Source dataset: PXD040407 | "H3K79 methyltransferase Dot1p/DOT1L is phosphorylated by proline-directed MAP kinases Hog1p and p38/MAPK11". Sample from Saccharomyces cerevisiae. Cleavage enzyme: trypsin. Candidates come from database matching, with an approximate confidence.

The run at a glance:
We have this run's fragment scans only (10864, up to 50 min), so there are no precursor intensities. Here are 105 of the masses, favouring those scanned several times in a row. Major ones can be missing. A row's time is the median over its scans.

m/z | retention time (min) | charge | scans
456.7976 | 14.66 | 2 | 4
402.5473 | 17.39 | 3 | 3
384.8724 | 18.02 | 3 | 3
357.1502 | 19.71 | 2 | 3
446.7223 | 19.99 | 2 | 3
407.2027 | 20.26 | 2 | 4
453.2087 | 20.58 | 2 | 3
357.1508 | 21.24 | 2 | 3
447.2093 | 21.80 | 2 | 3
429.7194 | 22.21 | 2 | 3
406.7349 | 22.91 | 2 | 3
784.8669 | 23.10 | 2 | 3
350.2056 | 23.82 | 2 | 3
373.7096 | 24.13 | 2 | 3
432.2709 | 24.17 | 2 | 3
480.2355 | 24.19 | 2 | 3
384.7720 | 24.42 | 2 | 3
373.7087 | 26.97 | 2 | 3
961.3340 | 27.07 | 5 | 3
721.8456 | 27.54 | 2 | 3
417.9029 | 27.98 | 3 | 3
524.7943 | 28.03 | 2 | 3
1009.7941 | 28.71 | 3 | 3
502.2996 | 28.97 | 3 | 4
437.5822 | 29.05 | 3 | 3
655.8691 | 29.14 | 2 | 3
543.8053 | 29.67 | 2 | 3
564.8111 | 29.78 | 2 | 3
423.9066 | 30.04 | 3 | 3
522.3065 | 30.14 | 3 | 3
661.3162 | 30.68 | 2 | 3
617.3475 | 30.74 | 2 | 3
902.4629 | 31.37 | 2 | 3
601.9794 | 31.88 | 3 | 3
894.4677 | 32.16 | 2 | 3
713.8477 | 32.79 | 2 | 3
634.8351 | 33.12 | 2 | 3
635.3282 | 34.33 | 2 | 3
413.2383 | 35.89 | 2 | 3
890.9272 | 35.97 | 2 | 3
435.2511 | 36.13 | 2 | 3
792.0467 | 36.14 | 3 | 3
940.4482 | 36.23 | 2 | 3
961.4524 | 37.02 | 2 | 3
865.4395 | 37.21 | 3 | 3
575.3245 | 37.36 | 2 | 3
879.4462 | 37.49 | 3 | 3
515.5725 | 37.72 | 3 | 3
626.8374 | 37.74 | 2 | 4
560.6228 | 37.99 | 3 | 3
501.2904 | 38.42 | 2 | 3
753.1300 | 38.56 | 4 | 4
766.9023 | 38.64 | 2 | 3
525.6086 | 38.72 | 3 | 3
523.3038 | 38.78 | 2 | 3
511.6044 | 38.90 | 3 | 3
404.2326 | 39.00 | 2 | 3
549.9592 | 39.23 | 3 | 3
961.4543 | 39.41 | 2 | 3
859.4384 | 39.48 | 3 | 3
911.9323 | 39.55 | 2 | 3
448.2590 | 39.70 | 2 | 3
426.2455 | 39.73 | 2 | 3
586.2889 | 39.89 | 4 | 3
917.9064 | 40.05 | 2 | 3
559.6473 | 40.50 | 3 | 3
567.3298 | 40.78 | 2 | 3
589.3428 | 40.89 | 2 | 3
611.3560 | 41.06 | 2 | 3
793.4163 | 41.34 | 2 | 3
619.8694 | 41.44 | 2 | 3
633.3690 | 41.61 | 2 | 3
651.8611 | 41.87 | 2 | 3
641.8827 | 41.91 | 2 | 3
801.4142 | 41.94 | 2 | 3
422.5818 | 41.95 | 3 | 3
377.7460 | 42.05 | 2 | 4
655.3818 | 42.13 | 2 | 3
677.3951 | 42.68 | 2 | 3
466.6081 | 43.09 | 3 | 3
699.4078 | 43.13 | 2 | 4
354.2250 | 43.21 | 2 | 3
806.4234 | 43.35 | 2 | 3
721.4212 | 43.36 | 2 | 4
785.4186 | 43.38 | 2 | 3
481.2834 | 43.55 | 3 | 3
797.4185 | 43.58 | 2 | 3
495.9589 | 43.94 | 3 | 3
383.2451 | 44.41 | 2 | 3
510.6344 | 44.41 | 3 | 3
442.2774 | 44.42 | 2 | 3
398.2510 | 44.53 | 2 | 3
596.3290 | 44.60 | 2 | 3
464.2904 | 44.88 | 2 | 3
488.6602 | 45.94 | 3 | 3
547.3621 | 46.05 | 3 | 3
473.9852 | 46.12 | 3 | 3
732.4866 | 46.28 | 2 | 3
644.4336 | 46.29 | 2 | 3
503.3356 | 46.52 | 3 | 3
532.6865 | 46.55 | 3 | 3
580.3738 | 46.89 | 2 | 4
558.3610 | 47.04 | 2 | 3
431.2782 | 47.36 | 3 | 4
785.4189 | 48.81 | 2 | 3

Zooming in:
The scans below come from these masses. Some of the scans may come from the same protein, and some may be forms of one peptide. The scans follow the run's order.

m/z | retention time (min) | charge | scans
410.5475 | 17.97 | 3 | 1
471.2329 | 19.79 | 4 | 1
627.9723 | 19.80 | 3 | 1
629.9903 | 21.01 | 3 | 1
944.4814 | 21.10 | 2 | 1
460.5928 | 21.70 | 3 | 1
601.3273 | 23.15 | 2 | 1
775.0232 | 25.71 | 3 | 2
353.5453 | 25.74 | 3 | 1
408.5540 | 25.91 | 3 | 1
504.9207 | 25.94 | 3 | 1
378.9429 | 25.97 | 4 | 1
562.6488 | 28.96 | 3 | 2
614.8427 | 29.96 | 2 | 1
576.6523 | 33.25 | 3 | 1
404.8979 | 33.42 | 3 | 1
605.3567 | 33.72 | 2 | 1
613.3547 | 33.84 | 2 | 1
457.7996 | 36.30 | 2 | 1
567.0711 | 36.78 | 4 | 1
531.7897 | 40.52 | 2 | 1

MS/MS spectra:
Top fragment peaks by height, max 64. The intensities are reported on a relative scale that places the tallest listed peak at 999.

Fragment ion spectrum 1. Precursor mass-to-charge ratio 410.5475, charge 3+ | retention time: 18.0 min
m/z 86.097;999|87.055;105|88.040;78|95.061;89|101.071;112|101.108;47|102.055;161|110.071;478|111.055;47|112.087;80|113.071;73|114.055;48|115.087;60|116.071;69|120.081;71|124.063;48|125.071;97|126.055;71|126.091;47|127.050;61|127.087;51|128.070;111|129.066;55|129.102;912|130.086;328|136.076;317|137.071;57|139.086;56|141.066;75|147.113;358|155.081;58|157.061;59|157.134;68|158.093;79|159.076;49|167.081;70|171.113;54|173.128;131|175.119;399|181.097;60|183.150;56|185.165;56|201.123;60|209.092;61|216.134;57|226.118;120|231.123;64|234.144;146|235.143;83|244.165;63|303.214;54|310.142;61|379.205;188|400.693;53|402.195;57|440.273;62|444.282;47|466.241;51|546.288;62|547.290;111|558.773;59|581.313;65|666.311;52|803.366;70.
Sequences that fit: not identified

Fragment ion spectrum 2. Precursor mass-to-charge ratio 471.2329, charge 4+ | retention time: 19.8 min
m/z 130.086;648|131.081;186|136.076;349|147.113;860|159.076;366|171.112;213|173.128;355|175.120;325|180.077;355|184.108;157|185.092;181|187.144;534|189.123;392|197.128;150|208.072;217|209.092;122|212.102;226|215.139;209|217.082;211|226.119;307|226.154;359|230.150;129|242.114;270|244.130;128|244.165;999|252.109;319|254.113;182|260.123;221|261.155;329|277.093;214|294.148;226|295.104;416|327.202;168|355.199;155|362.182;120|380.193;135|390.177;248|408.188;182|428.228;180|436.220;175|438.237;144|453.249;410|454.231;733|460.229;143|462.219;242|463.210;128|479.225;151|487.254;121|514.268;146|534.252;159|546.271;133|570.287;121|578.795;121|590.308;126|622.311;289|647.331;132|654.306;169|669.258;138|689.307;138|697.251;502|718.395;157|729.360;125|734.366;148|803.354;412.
Sequences that fit:
1) TGTLTTSETAHNM(ox)KVM(ox)K [0.99]
Source protein: Elongation factor 2 (EFT1, P32324)
Labelled peaks:
- y1, 147.11
- y1-NH3, 130.09
- b2, 159.08
- y4++, 261.16
- y11-CH4SO++, 622.31
- b3-H2O, 242.11
- int(NM(ox)K), 390.18
- y2, 294.15
- b3, 260.12
- a2, 131.08
- y7-CH4SO++, 428.23
- y11++, 654.31
- y6-CH4SO, 718.40
- b4-H2O, 355.20
- y9-CH4SO++, 514.27
- y7++, 460.23
- y9++, 546.27
- y2-CH4SO, 230.15

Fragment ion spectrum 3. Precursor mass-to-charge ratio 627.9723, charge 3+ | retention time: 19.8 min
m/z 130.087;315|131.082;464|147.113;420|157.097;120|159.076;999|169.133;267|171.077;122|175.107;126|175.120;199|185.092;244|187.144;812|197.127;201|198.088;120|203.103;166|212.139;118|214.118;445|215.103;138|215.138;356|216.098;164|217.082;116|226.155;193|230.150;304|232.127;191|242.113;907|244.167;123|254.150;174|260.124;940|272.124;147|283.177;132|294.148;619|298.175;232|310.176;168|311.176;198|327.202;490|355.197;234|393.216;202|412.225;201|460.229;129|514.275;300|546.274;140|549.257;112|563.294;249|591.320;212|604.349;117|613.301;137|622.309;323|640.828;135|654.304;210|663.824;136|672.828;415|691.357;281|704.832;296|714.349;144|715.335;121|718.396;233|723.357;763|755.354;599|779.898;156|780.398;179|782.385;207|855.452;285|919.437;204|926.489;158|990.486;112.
The same neutral mass as scan 2, at another charge and at about the same time. The peaks in common include that scan's b2, b3, y1, y2, y7++, y9++ and y11++.
Sequences that fit:
1) TGTLTTSETAHNM(ox)KVM(ox)K [0.99]
Source protein: Elongation factor 2 (EFT1, P32324)
Labelled peaks:
- b2, 159.08
- b3, 260.12
- b3-H2O, 242.11
- int(TL-CO), 187.14
- y13-CH4SO++, 723.36
- y2, 294.15
- y13++, 755.35
- a2, 131.08
- y1, 147.11
- y12-CH4SO++, 672.83
- int(TL), 215.14
- y11-CH4SO++, 622.31
- y1-NH3, 130.09
- y2-CH4SO, 230.15
- y12++, 704.83
- y7-CH4SO, 855.45
- int(TT-H2O), 185.09
- b4-H2O, 355.20
- y6-CH4SO, 718.40
- y11++, 654.30
- y6, 782.39
- y3, 393.22
- int(TL-H2O), 197.13
- a3, 232.13
- int(TT), 203.10
- y8-CH4SO, 926.49
- y9++, 546.27
- y7++, 460.23
- int(TT-CO), 175.11
- y5-CH4SO, 604.35
- int(SE), 217.08
- y8, 990.49

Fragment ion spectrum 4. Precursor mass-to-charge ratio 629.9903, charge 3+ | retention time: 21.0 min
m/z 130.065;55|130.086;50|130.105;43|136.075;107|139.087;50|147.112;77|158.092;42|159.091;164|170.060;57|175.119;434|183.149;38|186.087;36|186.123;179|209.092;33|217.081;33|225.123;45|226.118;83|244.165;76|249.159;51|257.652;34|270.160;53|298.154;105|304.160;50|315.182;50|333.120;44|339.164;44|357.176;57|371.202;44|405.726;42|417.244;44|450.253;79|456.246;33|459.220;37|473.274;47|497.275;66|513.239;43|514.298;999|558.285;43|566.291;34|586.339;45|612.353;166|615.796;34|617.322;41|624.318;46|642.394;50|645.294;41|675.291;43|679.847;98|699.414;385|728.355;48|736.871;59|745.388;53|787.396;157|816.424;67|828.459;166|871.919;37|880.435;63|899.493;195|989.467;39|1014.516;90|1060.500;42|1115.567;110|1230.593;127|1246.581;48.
Sequences that fit:
1) KWTNKDTDAEGKPLER [0.99]
Source protein: Elongation factor 2 (EFT1, P32324)
Labelled peaks:
- y4, 514.30
- y1, 175.12
- y6, 699.41
- y8, 899.49
- int(GK), 186.12
- y7, 828.46
- immonium W, 159.09
- y14++, 787.40
- y11, 1230.59
- y10, 1115.57
- b2-NH3, 298.15
- y12++, 679.85
- y9, 1014.52
- y8++, 450.25
- y4-NH3, 497.28
- y15++, 880.44
- y13++, 736.87
- b2, 315.18
- y2, 304.16
- y5, 642.39
- b11, 1246.58
- y13-NH3++, 728.36
- precursor-NH3+++, 624.32
- y3, 417.24
- y10++, 558.29
- b4-NH3, 513.24
- b2++, 158.09
- b9, 1060.50
- y7-H2O++, 405.73
- b8, 989.47
- y15-NH3++, 871.92
- int(TNKD), 459.22
- y11++, 615.80
- y4++, 257.65
- int(DT), 217.08

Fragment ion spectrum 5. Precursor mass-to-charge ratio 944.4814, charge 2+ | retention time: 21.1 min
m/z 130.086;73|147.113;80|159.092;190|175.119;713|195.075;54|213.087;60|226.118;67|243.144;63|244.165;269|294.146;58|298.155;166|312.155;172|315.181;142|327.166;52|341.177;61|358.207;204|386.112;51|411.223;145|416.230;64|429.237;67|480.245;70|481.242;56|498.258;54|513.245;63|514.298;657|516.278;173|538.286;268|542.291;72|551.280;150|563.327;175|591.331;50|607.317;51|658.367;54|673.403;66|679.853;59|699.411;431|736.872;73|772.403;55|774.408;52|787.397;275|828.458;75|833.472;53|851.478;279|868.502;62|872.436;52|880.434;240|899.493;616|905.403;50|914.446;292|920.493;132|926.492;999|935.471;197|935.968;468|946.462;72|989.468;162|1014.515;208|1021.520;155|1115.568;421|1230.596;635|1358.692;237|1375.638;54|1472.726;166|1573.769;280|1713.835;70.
The same neutral mass as scan 4, at another charge and at about the same time. Recurring here: that scan's y8, y9, y10, y11, y12++, y13++, y14++ and y15++.
Sequences that fit:
1) KWTNKDTDAEGKPLER [0.99]
Source protein: Elongation factor 2 (EFT1, P32324)
Labelled peaks:
- y1, 175.12
- y4, 514.30
- y11, 1230.60
- y8, 899.49
- precursor-NH3++, 935.97
- y6, 699.41
- y10, 1115.57
- y14, 1573.77
- y14++, 787.40
- y15++, 880.43
- y12, 1358.69
- y9, 1014.52
- precursor-H2O++, 935.47
- immonium W, 159.09
- y13, 1472.73
- b2-NH3, 298.16
- b8, 989.47
- b2, 315.18
- y7, 828.46
- y13++, 736.87
- b15, 1713.84
- b3, 416.23
- int(NK), 243.14
- b4-NH3, 513.25
- y12++, 679.85
- b5, 658.37

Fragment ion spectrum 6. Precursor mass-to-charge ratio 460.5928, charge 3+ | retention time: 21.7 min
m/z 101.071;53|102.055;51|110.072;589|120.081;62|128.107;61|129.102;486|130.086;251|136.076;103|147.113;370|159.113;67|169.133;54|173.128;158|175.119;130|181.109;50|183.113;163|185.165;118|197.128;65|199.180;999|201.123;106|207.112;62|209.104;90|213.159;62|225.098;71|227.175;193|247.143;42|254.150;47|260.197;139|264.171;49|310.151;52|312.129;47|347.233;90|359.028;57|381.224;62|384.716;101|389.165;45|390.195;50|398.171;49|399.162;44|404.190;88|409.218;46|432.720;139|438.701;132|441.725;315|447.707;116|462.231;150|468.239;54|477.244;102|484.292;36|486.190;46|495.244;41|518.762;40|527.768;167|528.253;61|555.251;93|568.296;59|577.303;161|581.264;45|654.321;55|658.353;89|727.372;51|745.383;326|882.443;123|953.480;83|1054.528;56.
Sequences that fit:
1) LIVTAHSSSHSIK [0.99]
Source protein: RHO1 GDP-GTP exchange protein 2 (ROM2, P51862)
Labelled peaks:
- a2, 199.18
- immonium H, 110.07
- y1-H2O, 129.10
- y1, 147.11
- y7, 745.38
- y8++, 441.73
- y1-NH3, 130.09
- b2, 227.18
- y10++, 527.77
- int(VT-H2O), 183.11
- y11++, 577.30
- int(VT-CO), 173.13
- y2, 260.20
- y8-H2O++, 432.72
- y8, 882.44
- int(IV-CO), 185.17
- int(VT), 201.12
- y9++, 477.24
- y3, 347.23
- int(AH), 209.10
- y6, 658.35
- y9, 953.48
- int(HS), 225.10
- int(IV), 213.16
- y11-H2O++, 568.30
- y10, 1054.53
- y9-H2O++, 468.24
- int(TAH), 310.15
- y7-H2O, 727.37
- int(AH-CO), 181.11
- int(HSS), 312.13
- int(VTAH), 409.22
- int(HSSS), 399.16
- y10-H2O++, 518.76
- y4, 484.29

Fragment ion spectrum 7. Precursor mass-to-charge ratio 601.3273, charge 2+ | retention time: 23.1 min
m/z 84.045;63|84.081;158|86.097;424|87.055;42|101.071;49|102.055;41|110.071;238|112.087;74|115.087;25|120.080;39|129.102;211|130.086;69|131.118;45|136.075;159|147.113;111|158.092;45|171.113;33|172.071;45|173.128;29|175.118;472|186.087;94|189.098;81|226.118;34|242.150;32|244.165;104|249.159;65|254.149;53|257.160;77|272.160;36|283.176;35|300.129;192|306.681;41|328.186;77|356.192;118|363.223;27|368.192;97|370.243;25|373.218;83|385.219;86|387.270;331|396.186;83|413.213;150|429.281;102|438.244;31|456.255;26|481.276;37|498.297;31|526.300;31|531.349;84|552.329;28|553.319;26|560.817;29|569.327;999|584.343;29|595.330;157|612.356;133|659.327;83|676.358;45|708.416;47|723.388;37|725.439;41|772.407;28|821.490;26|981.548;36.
Sequences that fit:
1) GGGQIIPTM(ox)RR [0.99]
Source protein: Elongation factor 2 (EFT1, P32324)
Labelled peaks:
- precursor-CH4SO++, 569.33
- y1, 175.12
- immonium L/I, 86.10
- b4, 300.13
- b5, 413.21
- y5-CH4SO, 612.36
- int(GGQI), 356.19
- a5, 385.22
- b5-NH3, 396.19
- y5-NH3, 659.33
- immonium R-NH3, 112.09
- immonium Q-NH3, 84.05
- immonium Q, 101.07
- y5, 676.36
- b3, 172.07
- y1-NH3, 158.09
- a2, 87.06
- y6-CH4SO, 725.44
- b6, 526.30
- y6-NH3, 772.41

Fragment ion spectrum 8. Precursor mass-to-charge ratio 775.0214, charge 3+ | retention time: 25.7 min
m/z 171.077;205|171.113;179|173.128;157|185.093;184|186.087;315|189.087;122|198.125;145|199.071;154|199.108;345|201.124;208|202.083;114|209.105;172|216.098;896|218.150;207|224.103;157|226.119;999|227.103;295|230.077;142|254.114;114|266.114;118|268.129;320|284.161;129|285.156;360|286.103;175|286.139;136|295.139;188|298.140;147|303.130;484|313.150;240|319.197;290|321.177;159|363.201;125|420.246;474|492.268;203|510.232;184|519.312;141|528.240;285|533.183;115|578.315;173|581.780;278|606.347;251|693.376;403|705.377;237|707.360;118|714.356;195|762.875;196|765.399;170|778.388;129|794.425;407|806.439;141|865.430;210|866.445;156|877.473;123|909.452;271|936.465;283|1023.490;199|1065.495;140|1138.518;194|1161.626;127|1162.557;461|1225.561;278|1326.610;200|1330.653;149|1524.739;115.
Sequences that fit: unidentified

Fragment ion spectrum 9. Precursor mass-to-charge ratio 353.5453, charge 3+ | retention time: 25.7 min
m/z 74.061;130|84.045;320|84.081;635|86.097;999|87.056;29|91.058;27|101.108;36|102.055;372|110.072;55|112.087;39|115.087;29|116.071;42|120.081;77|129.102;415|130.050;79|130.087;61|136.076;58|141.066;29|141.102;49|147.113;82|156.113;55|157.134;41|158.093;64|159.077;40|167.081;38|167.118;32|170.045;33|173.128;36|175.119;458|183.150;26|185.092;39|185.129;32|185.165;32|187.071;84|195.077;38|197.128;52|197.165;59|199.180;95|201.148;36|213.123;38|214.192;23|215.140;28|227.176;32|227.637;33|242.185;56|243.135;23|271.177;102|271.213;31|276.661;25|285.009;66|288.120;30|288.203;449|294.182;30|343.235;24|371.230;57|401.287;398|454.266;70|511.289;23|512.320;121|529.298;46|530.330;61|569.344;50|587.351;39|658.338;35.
Sequences that fit:
1) KIETGELIR [0.99]
Source protein: RHO1 GDP-GTP exchange protein 2 (ROM2, P51862)
Labelled peaks:
- immonium L/I, 86.10
- immonium K-NH3, 84.08
- y1, 175.12
- y2, 288.20
- y3, 401.29
- immonium E, 102.06
- immonium E-H2O, 84.05
- immonium T, 74.06
- y4-H2O, 512.32
- y2-NH3, 271.18
- int(LI-CO), 199.18
- int(GE), 187.07
- b4-H2O, 454.27
- y1-NH3, 158.09
- y4, 530.33
- b3, 371.23
- b2, 242.19
- y5-H2O, 569.34
- b5, 529.30
- int(TG), 159.08
- y5, 587.35
- immonium R-NH3, 112.09
- y3++, 201.15
- a1, 101.11
- b6, 658.34
- b4-H2O++, 227.64
- int(LI), 227.18
- int(ETG), 288.12
- y5++, 294.18
- int(TG-H2O), 141.07
- int(IE-CO), 215.14
- a3, 343.24
- int(IE), 243.14
- a2, 214.19
- b5-H2O, 511.29

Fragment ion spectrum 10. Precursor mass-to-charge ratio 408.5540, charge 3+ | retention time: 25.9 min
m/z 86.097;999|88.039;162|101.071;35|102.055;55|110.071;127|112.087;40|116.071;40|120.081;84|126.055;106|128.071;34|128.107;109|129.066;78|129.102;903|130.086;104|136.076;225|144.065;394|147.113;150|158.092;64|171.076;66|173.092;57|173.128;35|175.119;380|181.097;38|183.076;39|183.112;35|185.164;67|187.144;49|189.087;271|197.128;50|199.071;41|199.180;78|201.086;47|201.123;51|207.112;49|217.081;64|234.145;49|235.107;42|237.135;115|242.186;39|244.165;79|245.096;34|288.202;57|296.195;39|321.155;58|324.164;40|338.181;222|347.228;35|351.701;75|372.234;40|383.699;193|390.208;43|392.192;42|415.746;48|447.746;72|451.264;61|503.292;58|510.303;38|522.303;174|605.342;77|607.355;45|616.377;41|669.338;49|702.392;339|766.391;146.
Sequences that fit:
1) DTLKPM(ox)AIYR [0.99]
Source protein: RHO1 GDP-GTP exchange protein 2 (ROM2, P51862)
Labelled peaks:
- immonium L/I, 86.10
- y1, 175.12
- y6-CH4SO, 702.39
- a2, 189.09
- immonium Y, 136.08
- y2, 338.18
- y6++, 383.70
- y4, 522.30
- a1, 88.04
- y6, 766.39
- y5-CH4SO, 605.34
- y6-CH4SO++, 351.70
- y7++, 447.75
- y1-NH3, 158.09
- b2, 217.08
- y3, 451.26
- y2-NH3, 321.16
- y5, 669.34
- y7-CH4SO++, 415.75
- b2-H2O, 199.07
- immonium R-NH3, 112.09
- int(LK), 242.19
- int(PM(ox)), 245.10

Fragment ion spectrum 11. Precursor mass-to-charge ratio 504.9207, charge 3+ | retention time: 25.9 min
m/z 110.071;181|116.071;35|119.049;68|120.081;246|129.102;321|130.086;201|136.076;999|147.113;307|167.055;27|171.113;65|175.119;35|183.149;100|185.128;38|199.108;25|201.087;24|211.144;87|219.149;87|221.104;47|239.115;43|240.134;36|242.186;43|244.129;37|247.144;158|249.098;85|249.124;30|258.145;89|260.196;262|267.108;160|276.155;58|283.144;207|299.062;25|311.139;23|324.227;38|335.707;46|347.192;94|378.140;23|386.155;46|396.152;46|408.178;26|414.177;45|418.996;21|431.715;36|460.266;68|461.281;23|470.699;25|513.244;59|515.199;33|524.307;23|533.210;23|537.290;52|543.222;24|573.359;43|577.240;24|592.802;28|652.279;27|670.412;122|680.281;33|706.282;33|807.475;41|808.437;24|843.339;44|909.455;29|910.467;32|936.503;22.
Sequences that fit:
1) YFEHEHPLLAEK [0.99]
Source protein: RHO1 GDP-GTP exchange protein 2 (ROM2, P51862)
Labelled peaks:
- immonium Y, 136.08
- y1-H2O, 129.10
- y1, 147.11
- immonium F, 120.08
- a2, 283.14
- y1-NH3, 130.09
- immonium H, 110.07
- int(EH), 267.11
- y6, 670.41
- int(PL-CO), 183.15
- y3, 347.19
- y2-H2O, 258.15
- int(PL), 211.14
- int(EH-H2O), 249.10
- y2, 276.16
- y9++, 537.29
- y6++, 335.71
- int(EHE), 396.15
- int(FEH), 414.18
- b6, 843.34
- y5, 573.36
- int(EH-CO), 239.12
- y7, 807.48
- int(LA), 185.13
- int(PLL), 324.23
- b5, 706.28
- y10-H2O++, 592.80
- b7++, 470.70
- int(FEHE), 543.22
- b4, 577.24
- int(AE), 201.09
- int(EHE-H2O), 378.14
- b2, 311.14
- int(EHEH), 533.21
- int(PLLAE), 524.31

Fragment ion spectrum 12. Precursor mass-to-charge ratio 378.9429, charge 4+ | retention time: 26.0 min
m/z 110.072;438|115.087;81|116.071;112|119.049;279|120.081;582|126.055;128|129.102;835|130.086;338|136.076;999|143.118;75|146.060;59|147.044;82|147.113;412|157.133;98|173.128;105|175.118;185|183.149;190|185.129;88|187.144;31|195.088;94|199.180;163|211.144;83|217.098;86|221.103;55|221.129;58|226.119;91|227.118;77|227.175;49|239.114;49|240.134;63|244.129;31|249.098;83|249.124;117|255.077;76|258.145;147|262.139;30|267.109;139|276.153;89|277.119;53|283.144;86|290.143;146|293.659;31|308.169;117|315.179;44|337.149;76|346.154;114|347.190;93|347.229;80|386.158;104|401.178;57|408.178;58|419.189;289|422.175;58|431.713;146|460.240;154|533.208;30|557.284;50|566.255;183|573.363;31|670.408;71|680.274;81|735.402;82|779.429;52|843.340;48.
Same neutral mass as scan 11, at another charge and at about the same time. Recurring here: that scan's b6, y1, y2, y3, y5 and y6.
Sequences that fit:
1) YFEHEHPLLAEK [0.90]
Source protein: RHO1 GDP-GTP exchange protein 2 (ROM2, P51862)
Labelled peaks:
- immonium Y, 136.08
- y1-H2O, 129.10
- immonium F, 120.08
- immonium H, 110.07
- y1, 147.11
- y1-NH3, 130.09
- y8-NH3++, 460.24
- y2-H2O, 258.15
- y3, 347.19
- y2, 276.15
- a2, 283.14
- y6, 670.41
- b6++, 422.18
- b6, 843.34
- y5, 573.36
- int(EHEH), 533.21

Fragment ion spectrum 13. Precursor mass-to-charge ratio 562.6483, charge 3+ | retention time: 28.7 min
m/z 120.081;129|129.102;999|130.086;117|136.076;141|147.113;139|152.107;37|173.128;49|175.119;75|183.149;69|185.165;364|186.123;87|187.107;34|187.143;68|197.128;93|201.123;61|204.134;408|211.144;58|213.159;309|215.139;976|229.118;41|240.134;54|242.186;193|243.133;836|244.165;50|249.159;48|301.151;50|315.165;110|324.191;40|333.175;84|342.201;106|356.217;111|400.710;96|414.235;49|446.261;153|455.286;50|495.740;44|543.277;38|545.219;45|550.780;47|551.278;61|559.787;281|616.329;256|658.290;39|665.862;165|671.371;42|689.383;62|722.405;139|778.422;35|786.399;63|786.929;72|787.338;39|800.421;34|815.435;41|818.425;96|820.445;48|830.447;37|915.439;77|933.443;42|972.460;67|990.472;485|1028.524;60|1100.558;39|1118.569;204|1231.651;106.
Sequences that fit:
1) LEIVLKGDEKDLEGK [0.99]
Source protein: Elongation factor 2 (EFT1, P32324)
Labelled peaks:
- y1-H2O, 129.10
- a2, 215.14
- b2, 243.13
- y9, 990.47
- y2, 204.13
- int(IV-CO), 185.17
- int(IV), 213.16
- y10++, 559.79
- y11++, 616.33
- y10, 1118.57
- int(LK), 242.19
- y12++, 665.86
- y4, 446.26
- y1, 147.11
- y13++, 722.41
- y1-NH3, 130.09
- b3, 356.22
- y3-H2O, 315.17
- y11, 1231.65
- int(EIV), 342.20
- y7-H2O++, 400.71
- y7, 818.43
- y2-H2O, 186.12
- y3, 333.18
- y8-H2O, 915.44
- y14++, 786.93
- y9-H2O, 972.46
- y6, 689.38
- y10-NH3++, 551.28
- int(DL-CO), 201.12
- int(KGD), 301.15
- b4, 455.29
- int(LKGD), 414.24
- y10-H2O++, 550.78
- y9++, 495.74
- y8, 933.44
- y6-H2O, 671.37
- int(DL), 229.12
- int(EIV-H2O), 324.19
- y10-H2O, 1100.56
- y5-H2O, 543.28
- y7-H2O, 800.42
- y2-NH3, 187.11

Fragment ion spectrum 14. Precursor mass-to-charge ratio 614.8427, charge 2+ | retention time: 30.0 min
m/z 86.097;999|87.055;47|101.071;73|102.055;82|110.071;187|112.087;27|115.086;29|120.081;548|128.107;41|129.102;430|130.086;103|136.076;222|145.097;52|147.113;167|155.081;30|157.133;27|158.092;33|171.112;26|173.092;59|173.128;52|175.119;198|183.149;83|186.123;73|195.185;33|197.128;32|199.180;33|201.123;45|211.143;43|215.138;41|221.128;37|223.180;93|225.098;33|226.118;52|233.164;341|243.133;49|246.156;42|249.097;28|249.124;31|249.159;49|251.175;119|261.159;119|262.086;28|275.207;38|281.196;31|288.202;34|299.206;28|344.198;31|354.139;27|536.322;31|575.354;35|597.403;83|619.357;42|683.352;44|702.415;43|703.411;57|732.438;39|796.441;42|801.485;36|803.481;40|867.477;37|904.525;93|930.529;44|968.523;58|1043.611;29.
Sequences that fit:
1) LFTAIM(ox)NFKK [0.99]
Source protein: Elongation factor 2 (EFT1, P32324)
Labelled peaks:
- immonium L/I, 86.10
- immonium F, 120.08
- y1-H2O, 129.10
- a2, 233.16
- y1, 147.11
- b2, 261.16
- y1-NH3, 130.09
- y8-CH4SO, 904.53
- int(TA), 173.09
- y8, 968.52
- int(TA-CO), 145.10
- immonium N, 87.06
- y5, 683.35
- y5-CH4SO, 619.36
- y6, 796.44
- y7-CH4SO, 803.48
- y6-CH4SO, 732.44
- y2, 275.21
- y7, 867.48
- int(FT-CO), 221.13
- int(FT), 249.12
- b3-H2O, 344.20
- y4, 536.32
- int(TA-H2O), 155.08
- int(M(ox)N), 262.09

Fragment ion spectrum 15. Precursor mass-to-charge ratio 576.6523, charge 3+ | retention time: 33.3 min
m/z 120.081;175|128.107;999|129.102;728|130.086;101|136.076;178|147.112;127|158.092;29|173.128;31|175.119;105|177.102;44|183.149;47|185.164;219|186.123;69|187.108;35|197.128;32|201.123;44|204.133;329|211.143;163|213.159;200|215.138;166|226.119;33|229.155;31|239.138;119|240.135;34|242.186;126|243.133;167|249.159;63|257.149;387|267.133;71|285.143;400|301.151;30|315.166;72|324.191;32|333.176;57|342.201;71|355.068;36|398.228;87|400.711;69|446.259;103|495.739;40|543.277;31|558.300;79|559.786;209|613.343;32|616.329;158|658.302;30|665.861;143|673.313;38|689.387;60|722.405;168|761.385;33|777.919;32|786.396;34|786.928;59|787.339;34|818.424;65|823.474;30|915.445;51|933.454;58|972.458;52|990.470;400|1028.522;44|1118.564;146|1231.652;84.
Relative to scan 13, this peptide measures about 42.01 Da heavier. Shared peaks include that scan's y9++, y10, y10++, y11, y11++, y12++, y13++ and y14++. Moved by the same mass: scan 13's b2 to 285.14, b3 to 398.23.
Sequences that fit:
1) (ac)-LEIVLKGDEKDLEGK [0.85]
2) something else [0.15]
Source protein: Elongation factor 2 (EFT1, P32324)
Labelled peaks:
- a1, 128.11
- y1-H2O, 129.10
- y9, 990.47
- b2, 285.14
- a2, 257.15
- y2, 204.13
- int(IV-CO), 185.16
- y10++, 559.79
- int(IV), 213.16
- y13++, 722.41
- int(EI), 243.13
- int(EI-CO), 215.14
- y11++, 616.33
- y10, 1118.56
- y12++, 665.86
- y1, 147.11
- int(LK), 242.19
- y4, 446.26
- y1-NH3, 130.09
- b3, 398.23
- y11, 1231.65
- y3-H2O, 315.17
- int(EIV), 342.20
- b2-H2O, 267.13
- y2-H2O, 186.12
- y7-H2O++, 400.71
- y7, 818.42
- y6, 689.39
- y14++, 786.93
- y8, 933.45
- y3, 333.18
- y9-H2O, 972.46
- y8-H2O, 915.45
- y9++, 495.74
- y2-NH3, 187.11
- int(EIV-H2O), 324.19
- y14-H2O++, 777.92
- y5-H2O, 543.28
- int(KGD), 301.15

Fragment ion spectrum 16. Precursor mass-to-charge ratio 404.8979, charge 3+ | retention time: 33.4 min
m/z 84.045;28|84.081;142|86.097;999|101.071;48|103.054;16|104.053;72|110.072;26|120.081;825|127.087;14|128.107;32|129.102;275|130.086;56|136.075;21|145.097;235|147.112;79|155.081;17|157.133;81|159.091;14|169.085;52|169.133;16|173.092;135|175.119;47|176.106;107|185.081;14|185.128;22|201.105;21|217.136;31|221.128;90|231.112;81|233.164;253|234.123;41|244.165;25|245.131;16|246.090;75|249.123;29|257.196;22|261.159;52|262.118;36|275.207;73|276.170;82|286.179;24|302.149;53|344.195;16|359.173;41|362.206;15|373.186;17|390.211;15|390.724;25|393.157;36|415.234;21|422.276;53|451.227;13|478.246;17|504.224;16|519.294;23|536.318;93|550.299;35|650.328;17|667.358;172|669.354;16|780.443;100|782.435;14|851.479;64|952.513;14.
Compared with scan 14, this peptide measures about 16.00 Da lighter. Recurring here: that scan's b2, y1, y2 and y4. Moved by the same mass: scan 14's y5 to 667.36, y6 to 780.44, y7 to 851.48.
Sequences that fit:
1) LFTAIMNFKK [0.99]
Source protein: Elongation factor 2 (EFT1, P32324)
Labelled peaks:
- immonium L/I, 86.10
- immonium F, 120.08
- y1-H2O, 129.10
- a2, 233.16
- int(TA-CO), 145.10
- y5, 667.36
- immonium K-NH3, 84.08
- int(TA), 173.09
- y6, 780.44
- y4, 536.32
- int(FT-CO), 221.13
- int(FK), 276.17
- int(AI-CO), 157.13
- int(FT-H2O), 231.11
- y1, 147.11
- int(MN), 246.09
- y2, 275.21
- immonium M, 104.05
- y7, 851.48
- y1-NH3, 130.09
- y3, 422.28
- b2, 261.16
- int(IMN), 359.17
- int(NF-CO), 234.12
- int(NF), 262.12
- int(MNF), 393.16
- y9++, 550.30
- int(IM-CO), 217.14
- int(FT), 249.12
- y6++, 390.72
- y4-NH3, 519.29
- int(AI), 185.13
- y2-H2O, 257.20
- b4-H2O, 415.23
- int(TA-H2O), 155.08
- y5-NH3, 650.33
- int(IM), 245.13
- b3-H2O, 344.20
- int(NFK), 390.21
- b3, 362.21

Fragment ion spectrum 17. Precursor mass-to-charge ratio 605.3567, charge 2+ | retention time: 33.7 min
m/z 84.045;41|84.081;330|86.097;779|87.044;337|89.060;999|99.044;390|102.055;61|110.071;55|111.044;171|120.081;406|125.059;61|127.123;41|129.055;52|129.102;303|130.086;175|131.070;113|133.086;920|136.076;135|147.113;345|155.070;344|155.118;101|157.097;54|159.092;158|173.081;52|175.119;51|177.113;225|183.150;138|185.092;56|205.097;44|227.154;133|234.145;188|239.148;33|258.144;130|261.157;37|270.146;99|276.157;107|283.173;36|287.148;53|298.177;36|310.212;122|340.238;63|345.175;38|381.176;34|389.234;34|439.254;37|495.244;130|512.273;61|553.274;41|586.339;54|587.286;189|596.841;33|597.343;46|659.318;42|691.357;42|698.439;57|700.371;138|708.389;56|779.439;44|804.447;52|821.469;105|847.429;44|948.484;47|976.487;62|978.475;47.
Sequences that fit:
1) (+26)-KDEIPVLLEK [0.65]
2) something else [0.35]
Source protein: Elongation factor 2 (EFT1, P32324), if the peptide is right
Labelled peaks:
- immonium L/I, 86.10
- y1, 147.11
- immonium K-NH3, 84.08
- y1-H2O, 129.10
- y1-NH3, 130.09
- y2-H2O, 258.14
- b4-NH3, 495.24
- int(IPV), 310.21
- y2, 276.16
- b7, 821.47
- b1, 155.12
- b2, 270.15
- immonium E, 102.06
- b4, 512.27
- y6, 698.44
- b6, 708.39
- b7-NH3, 804.45
- precursor-NH3++ isotope, 597.34
- b6-NH3, 691.36
- a1, 127.12
- immonium E-H2O, 84.05
- int(EIPV), 439.25
- y3, 389.23
- b3-H2O, 381.18
- precursor-NH3++, 596.84

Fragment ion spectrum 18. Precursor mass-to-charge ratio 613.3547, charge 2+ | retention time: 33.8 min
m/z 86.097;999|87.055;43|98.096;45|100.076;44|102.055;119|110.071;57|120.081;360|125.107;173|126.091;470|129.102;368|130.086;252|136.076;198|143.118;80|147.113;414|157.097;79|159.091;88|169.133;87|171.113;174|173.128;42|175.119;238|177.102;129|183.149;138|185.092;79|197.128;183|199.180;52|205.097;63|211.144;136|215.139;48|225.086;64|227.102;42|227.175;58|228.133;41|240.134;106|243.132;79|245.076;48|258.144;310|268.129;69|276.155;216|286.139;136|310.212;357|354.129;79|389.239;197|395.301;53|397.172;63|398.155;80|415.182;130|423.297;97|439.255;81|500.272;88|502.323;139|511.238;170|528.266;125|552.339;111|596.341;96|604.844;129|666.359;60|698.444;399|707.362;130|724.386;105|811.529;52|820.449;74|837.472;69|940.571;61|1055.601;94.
Sequences that fit:
1) (ac)-KDEIPVLLEK [0.90]
Source protein: Elongation factor 2 (EFT1, P32324)
Labelled peaks:
- immonium L/I, 86.10
- y1, 147.11
- y6, 698.44
- y1-H2O, 129.10
- int(IPV), 310.21
- a2, 258.14
- y1-NH3, 130.09
- y2, 276.16
- y3, 389.24
- int(PV), 197.13
- b1, 171.11
- b4-NH3, 511.24
- y4, 502.32
- int(IP-CO), 183.15
- b2, 286.14
- int(IP), 211.14
- b6-NH3, 707.36
- b3, 415.18
- precursor-NH3++, 604.84
- b4, 528.27
- immonium E, 102.06
- int(PVLLE), 552.34
- b6, 724.39
- int(IPVL), 423.30
- y9, 1055.60
- a4, 500.27
- int(PV-CO), 169.13
- int(EIPV), 439.26
- a1, 143.12
- b3-NH3, 398.16
- int(EI), 243.13
- b7-NH3, 820.45
- b2-H2O, 268.13
- b7, 837.47
- b3-H2O, 397.17
- y8, 940.57
- int(LL), 227.18
- y7, 811.53
- int(LL-CO), 199.18
- int(DE), 245.08
- int(EI-CO), 215.14

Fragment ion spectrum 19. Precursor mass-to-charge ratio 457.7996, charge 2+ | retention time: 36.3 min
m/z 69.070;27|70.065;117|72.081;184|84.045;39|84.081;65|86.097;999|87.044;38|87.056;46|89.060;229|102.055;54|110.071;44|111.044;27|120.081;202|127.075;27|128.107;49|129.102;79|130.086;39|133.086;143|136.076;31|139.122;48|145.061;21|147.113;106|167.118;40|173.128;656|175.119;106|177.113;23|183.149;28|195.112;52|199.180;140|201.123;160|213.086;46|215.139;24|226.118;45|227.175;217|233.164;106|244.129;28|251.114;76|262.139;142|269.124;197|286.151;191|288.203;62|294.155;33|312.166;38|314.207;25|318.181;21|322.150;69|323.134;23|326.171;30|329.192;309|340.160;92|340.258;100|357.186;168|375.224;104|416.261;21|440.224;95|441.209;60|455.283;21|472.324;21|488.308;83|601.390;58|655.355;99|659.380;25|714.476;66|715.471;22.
Sequences that fit:
1) SIILLIDK [0.99]
Source protein: RHO1 GDP-GTP exchange protein 2 (ROM2, P51862)
Labelled peaks:
- immonium L/I, 86.10
- a2, 173.13
- b2, 201.12
- y2, 262.14
- y1, 147.11
- y3, 375.22
- int(IIL), 340.26
- y4, 488.31
- y1-H2O, 129.10
- y6, 714.48
- immonium K-NH3, 84.08
- y5, 601.39
- y1-NH3, 130.09
- y2-H2O, 244.13
- b3, 314.21
- int(LLID), 455.28

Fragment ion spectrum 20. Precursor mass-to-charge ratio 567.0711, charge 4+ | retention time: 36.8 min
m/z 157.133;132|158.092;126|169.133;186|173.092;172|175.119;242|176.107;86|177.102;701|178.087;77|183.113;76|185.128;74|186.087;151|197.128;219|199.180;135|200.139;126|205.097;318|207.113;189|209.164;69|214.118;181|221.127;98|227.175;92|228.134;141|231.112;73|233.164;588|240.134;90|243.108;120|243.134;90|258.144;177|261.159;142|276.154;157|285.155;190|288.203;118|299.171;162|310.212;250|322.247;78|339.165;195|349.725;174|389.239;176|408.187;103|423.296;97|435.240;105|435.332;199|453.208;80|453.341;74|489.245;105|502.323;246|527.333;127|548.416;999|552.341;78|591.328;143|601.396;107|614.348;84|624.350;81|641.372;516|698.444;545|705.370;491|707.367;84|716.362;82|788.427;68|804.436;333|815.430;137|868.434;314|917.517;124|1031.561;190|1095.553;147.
Relative to scan 18, the neutral mass is about 1039.56 Da heavier. Recurring here: scan 18's y2, y3, y4 and y6.
Sequences that fit:
1) LFTAIM(ox)NFKKDEIPVLLEK [0.90]
Source protein: Elongation factor 2 (EFT1, P32324)
Labelled peaks:
- a2, 233.16
- y6, 698.44
- y4, 502.32
- y2-H2O, 258.14
- y3, 389.24
- y6++, 349.73
- y2, 276.15
- b2, 261.16
- y5, 601.40

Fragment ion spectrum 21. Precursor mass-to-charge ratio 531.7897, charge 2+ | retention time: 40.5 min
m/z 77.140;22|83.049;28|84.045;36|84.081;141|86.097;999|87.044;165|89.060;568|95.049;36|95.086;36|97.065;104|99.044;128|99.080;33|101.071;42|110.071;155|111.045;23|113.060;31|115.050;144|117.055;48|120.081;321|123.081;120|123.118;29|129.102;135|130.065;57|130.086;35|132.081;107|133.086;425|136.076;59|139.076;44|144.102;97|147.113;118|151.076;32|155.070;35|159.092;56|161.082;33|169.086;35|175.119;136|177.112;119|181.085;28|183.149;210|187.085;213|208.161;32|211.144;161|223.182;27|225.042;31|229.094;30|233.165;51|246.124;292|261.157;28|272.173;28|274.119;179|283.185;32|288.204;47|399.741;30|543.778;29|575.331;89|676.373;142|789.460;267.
Sequences that fit:
1) SWLTWITR [0.95]
Source protein: ERAD-associated E3 ubiquitin-protein ligase component HRD3 (HRD3, Q05787)
Labelled peaks:
- immonium L/I, 86.10
- a2, 246.12
- y6, 789.46
- b2, 274.12
- y5, 676.37
- y1, 175.12
- y4, 575.33
- immonium W, 159.09

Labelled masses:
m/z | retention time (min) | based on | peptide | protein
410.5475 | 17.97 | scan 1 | unknown | -
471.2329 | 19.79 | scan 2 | TGTLTTSETAHNM(ox)KVM(ox)K | EFT1
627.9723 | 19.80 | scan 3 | TGTLTTSETAHNM(ox)KVM(ox)K | EFT1
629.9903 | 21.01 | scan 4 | KWTNKDTDAEGKPLER | EFT1
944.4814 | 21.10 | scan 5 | KWTNKDTDAEGKPLER | EFT1
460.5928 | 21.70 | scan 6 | LIVTAHSSSHSIK | ROM2
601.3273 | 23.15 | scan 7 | GGGQIIPTM(ox)RR | EFT1
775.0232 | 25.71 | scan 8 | unknown | -
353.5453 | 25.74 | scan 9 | KIETGELIR | ROM2
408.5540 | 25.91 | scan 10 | DTLKPM(ox)AIYR | ROM2
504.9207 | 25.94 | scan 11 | YFEHEHPLLAEK | ROM2
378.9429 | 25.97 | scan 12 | YFEHEHPLLAEK | ROM2
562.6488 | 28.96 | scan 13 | LEIVLKGDEKDLEGK | EFT1
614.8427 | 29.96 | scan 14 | LFTAIM(ox)NFKK | EFT1
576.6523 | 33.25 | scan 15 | (ac)-LEIVLKGDEKDLEGK | EFT1
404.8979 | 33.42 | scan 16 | LFTAIMNFKK | EFT1
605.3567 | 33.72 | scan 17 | (+26)-KDEIPVLLEK (uncertain) | EFT1, if the peptide is right
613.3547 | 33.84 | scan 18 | (ac)-KDEIPVLLEK | EFT1
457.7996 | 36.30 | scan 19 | SIILLIDK | ROM2
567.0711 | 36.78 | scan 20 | LFTAIM(ox)NFKKDEIPVLLEK | EFT1
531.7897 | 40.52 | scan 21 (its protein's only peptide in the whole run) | SWLTWITR | HRD3 (rests on one peptide)

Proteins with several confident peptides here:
- Scans 2, 3, 4, 5, 7, 13, 14, 15, 16, 18 and 20: 7 peptides of Elongation factor 2 (EFT1, P32324). These scans cover residues 256-271, 284-317, 466-482 and 701-711 of its 842 residues. Scan 17 may belong here too.
- Scans 6, 9, 10, 11, 12 and 19: 5 peptides of RHO1 GDP-GTP exchange protein 2 (ROM2, P51862). These scans cover residues 1101-1108, 1152-1176, 1245-1254 and 1311-1319 of its 1356 residues.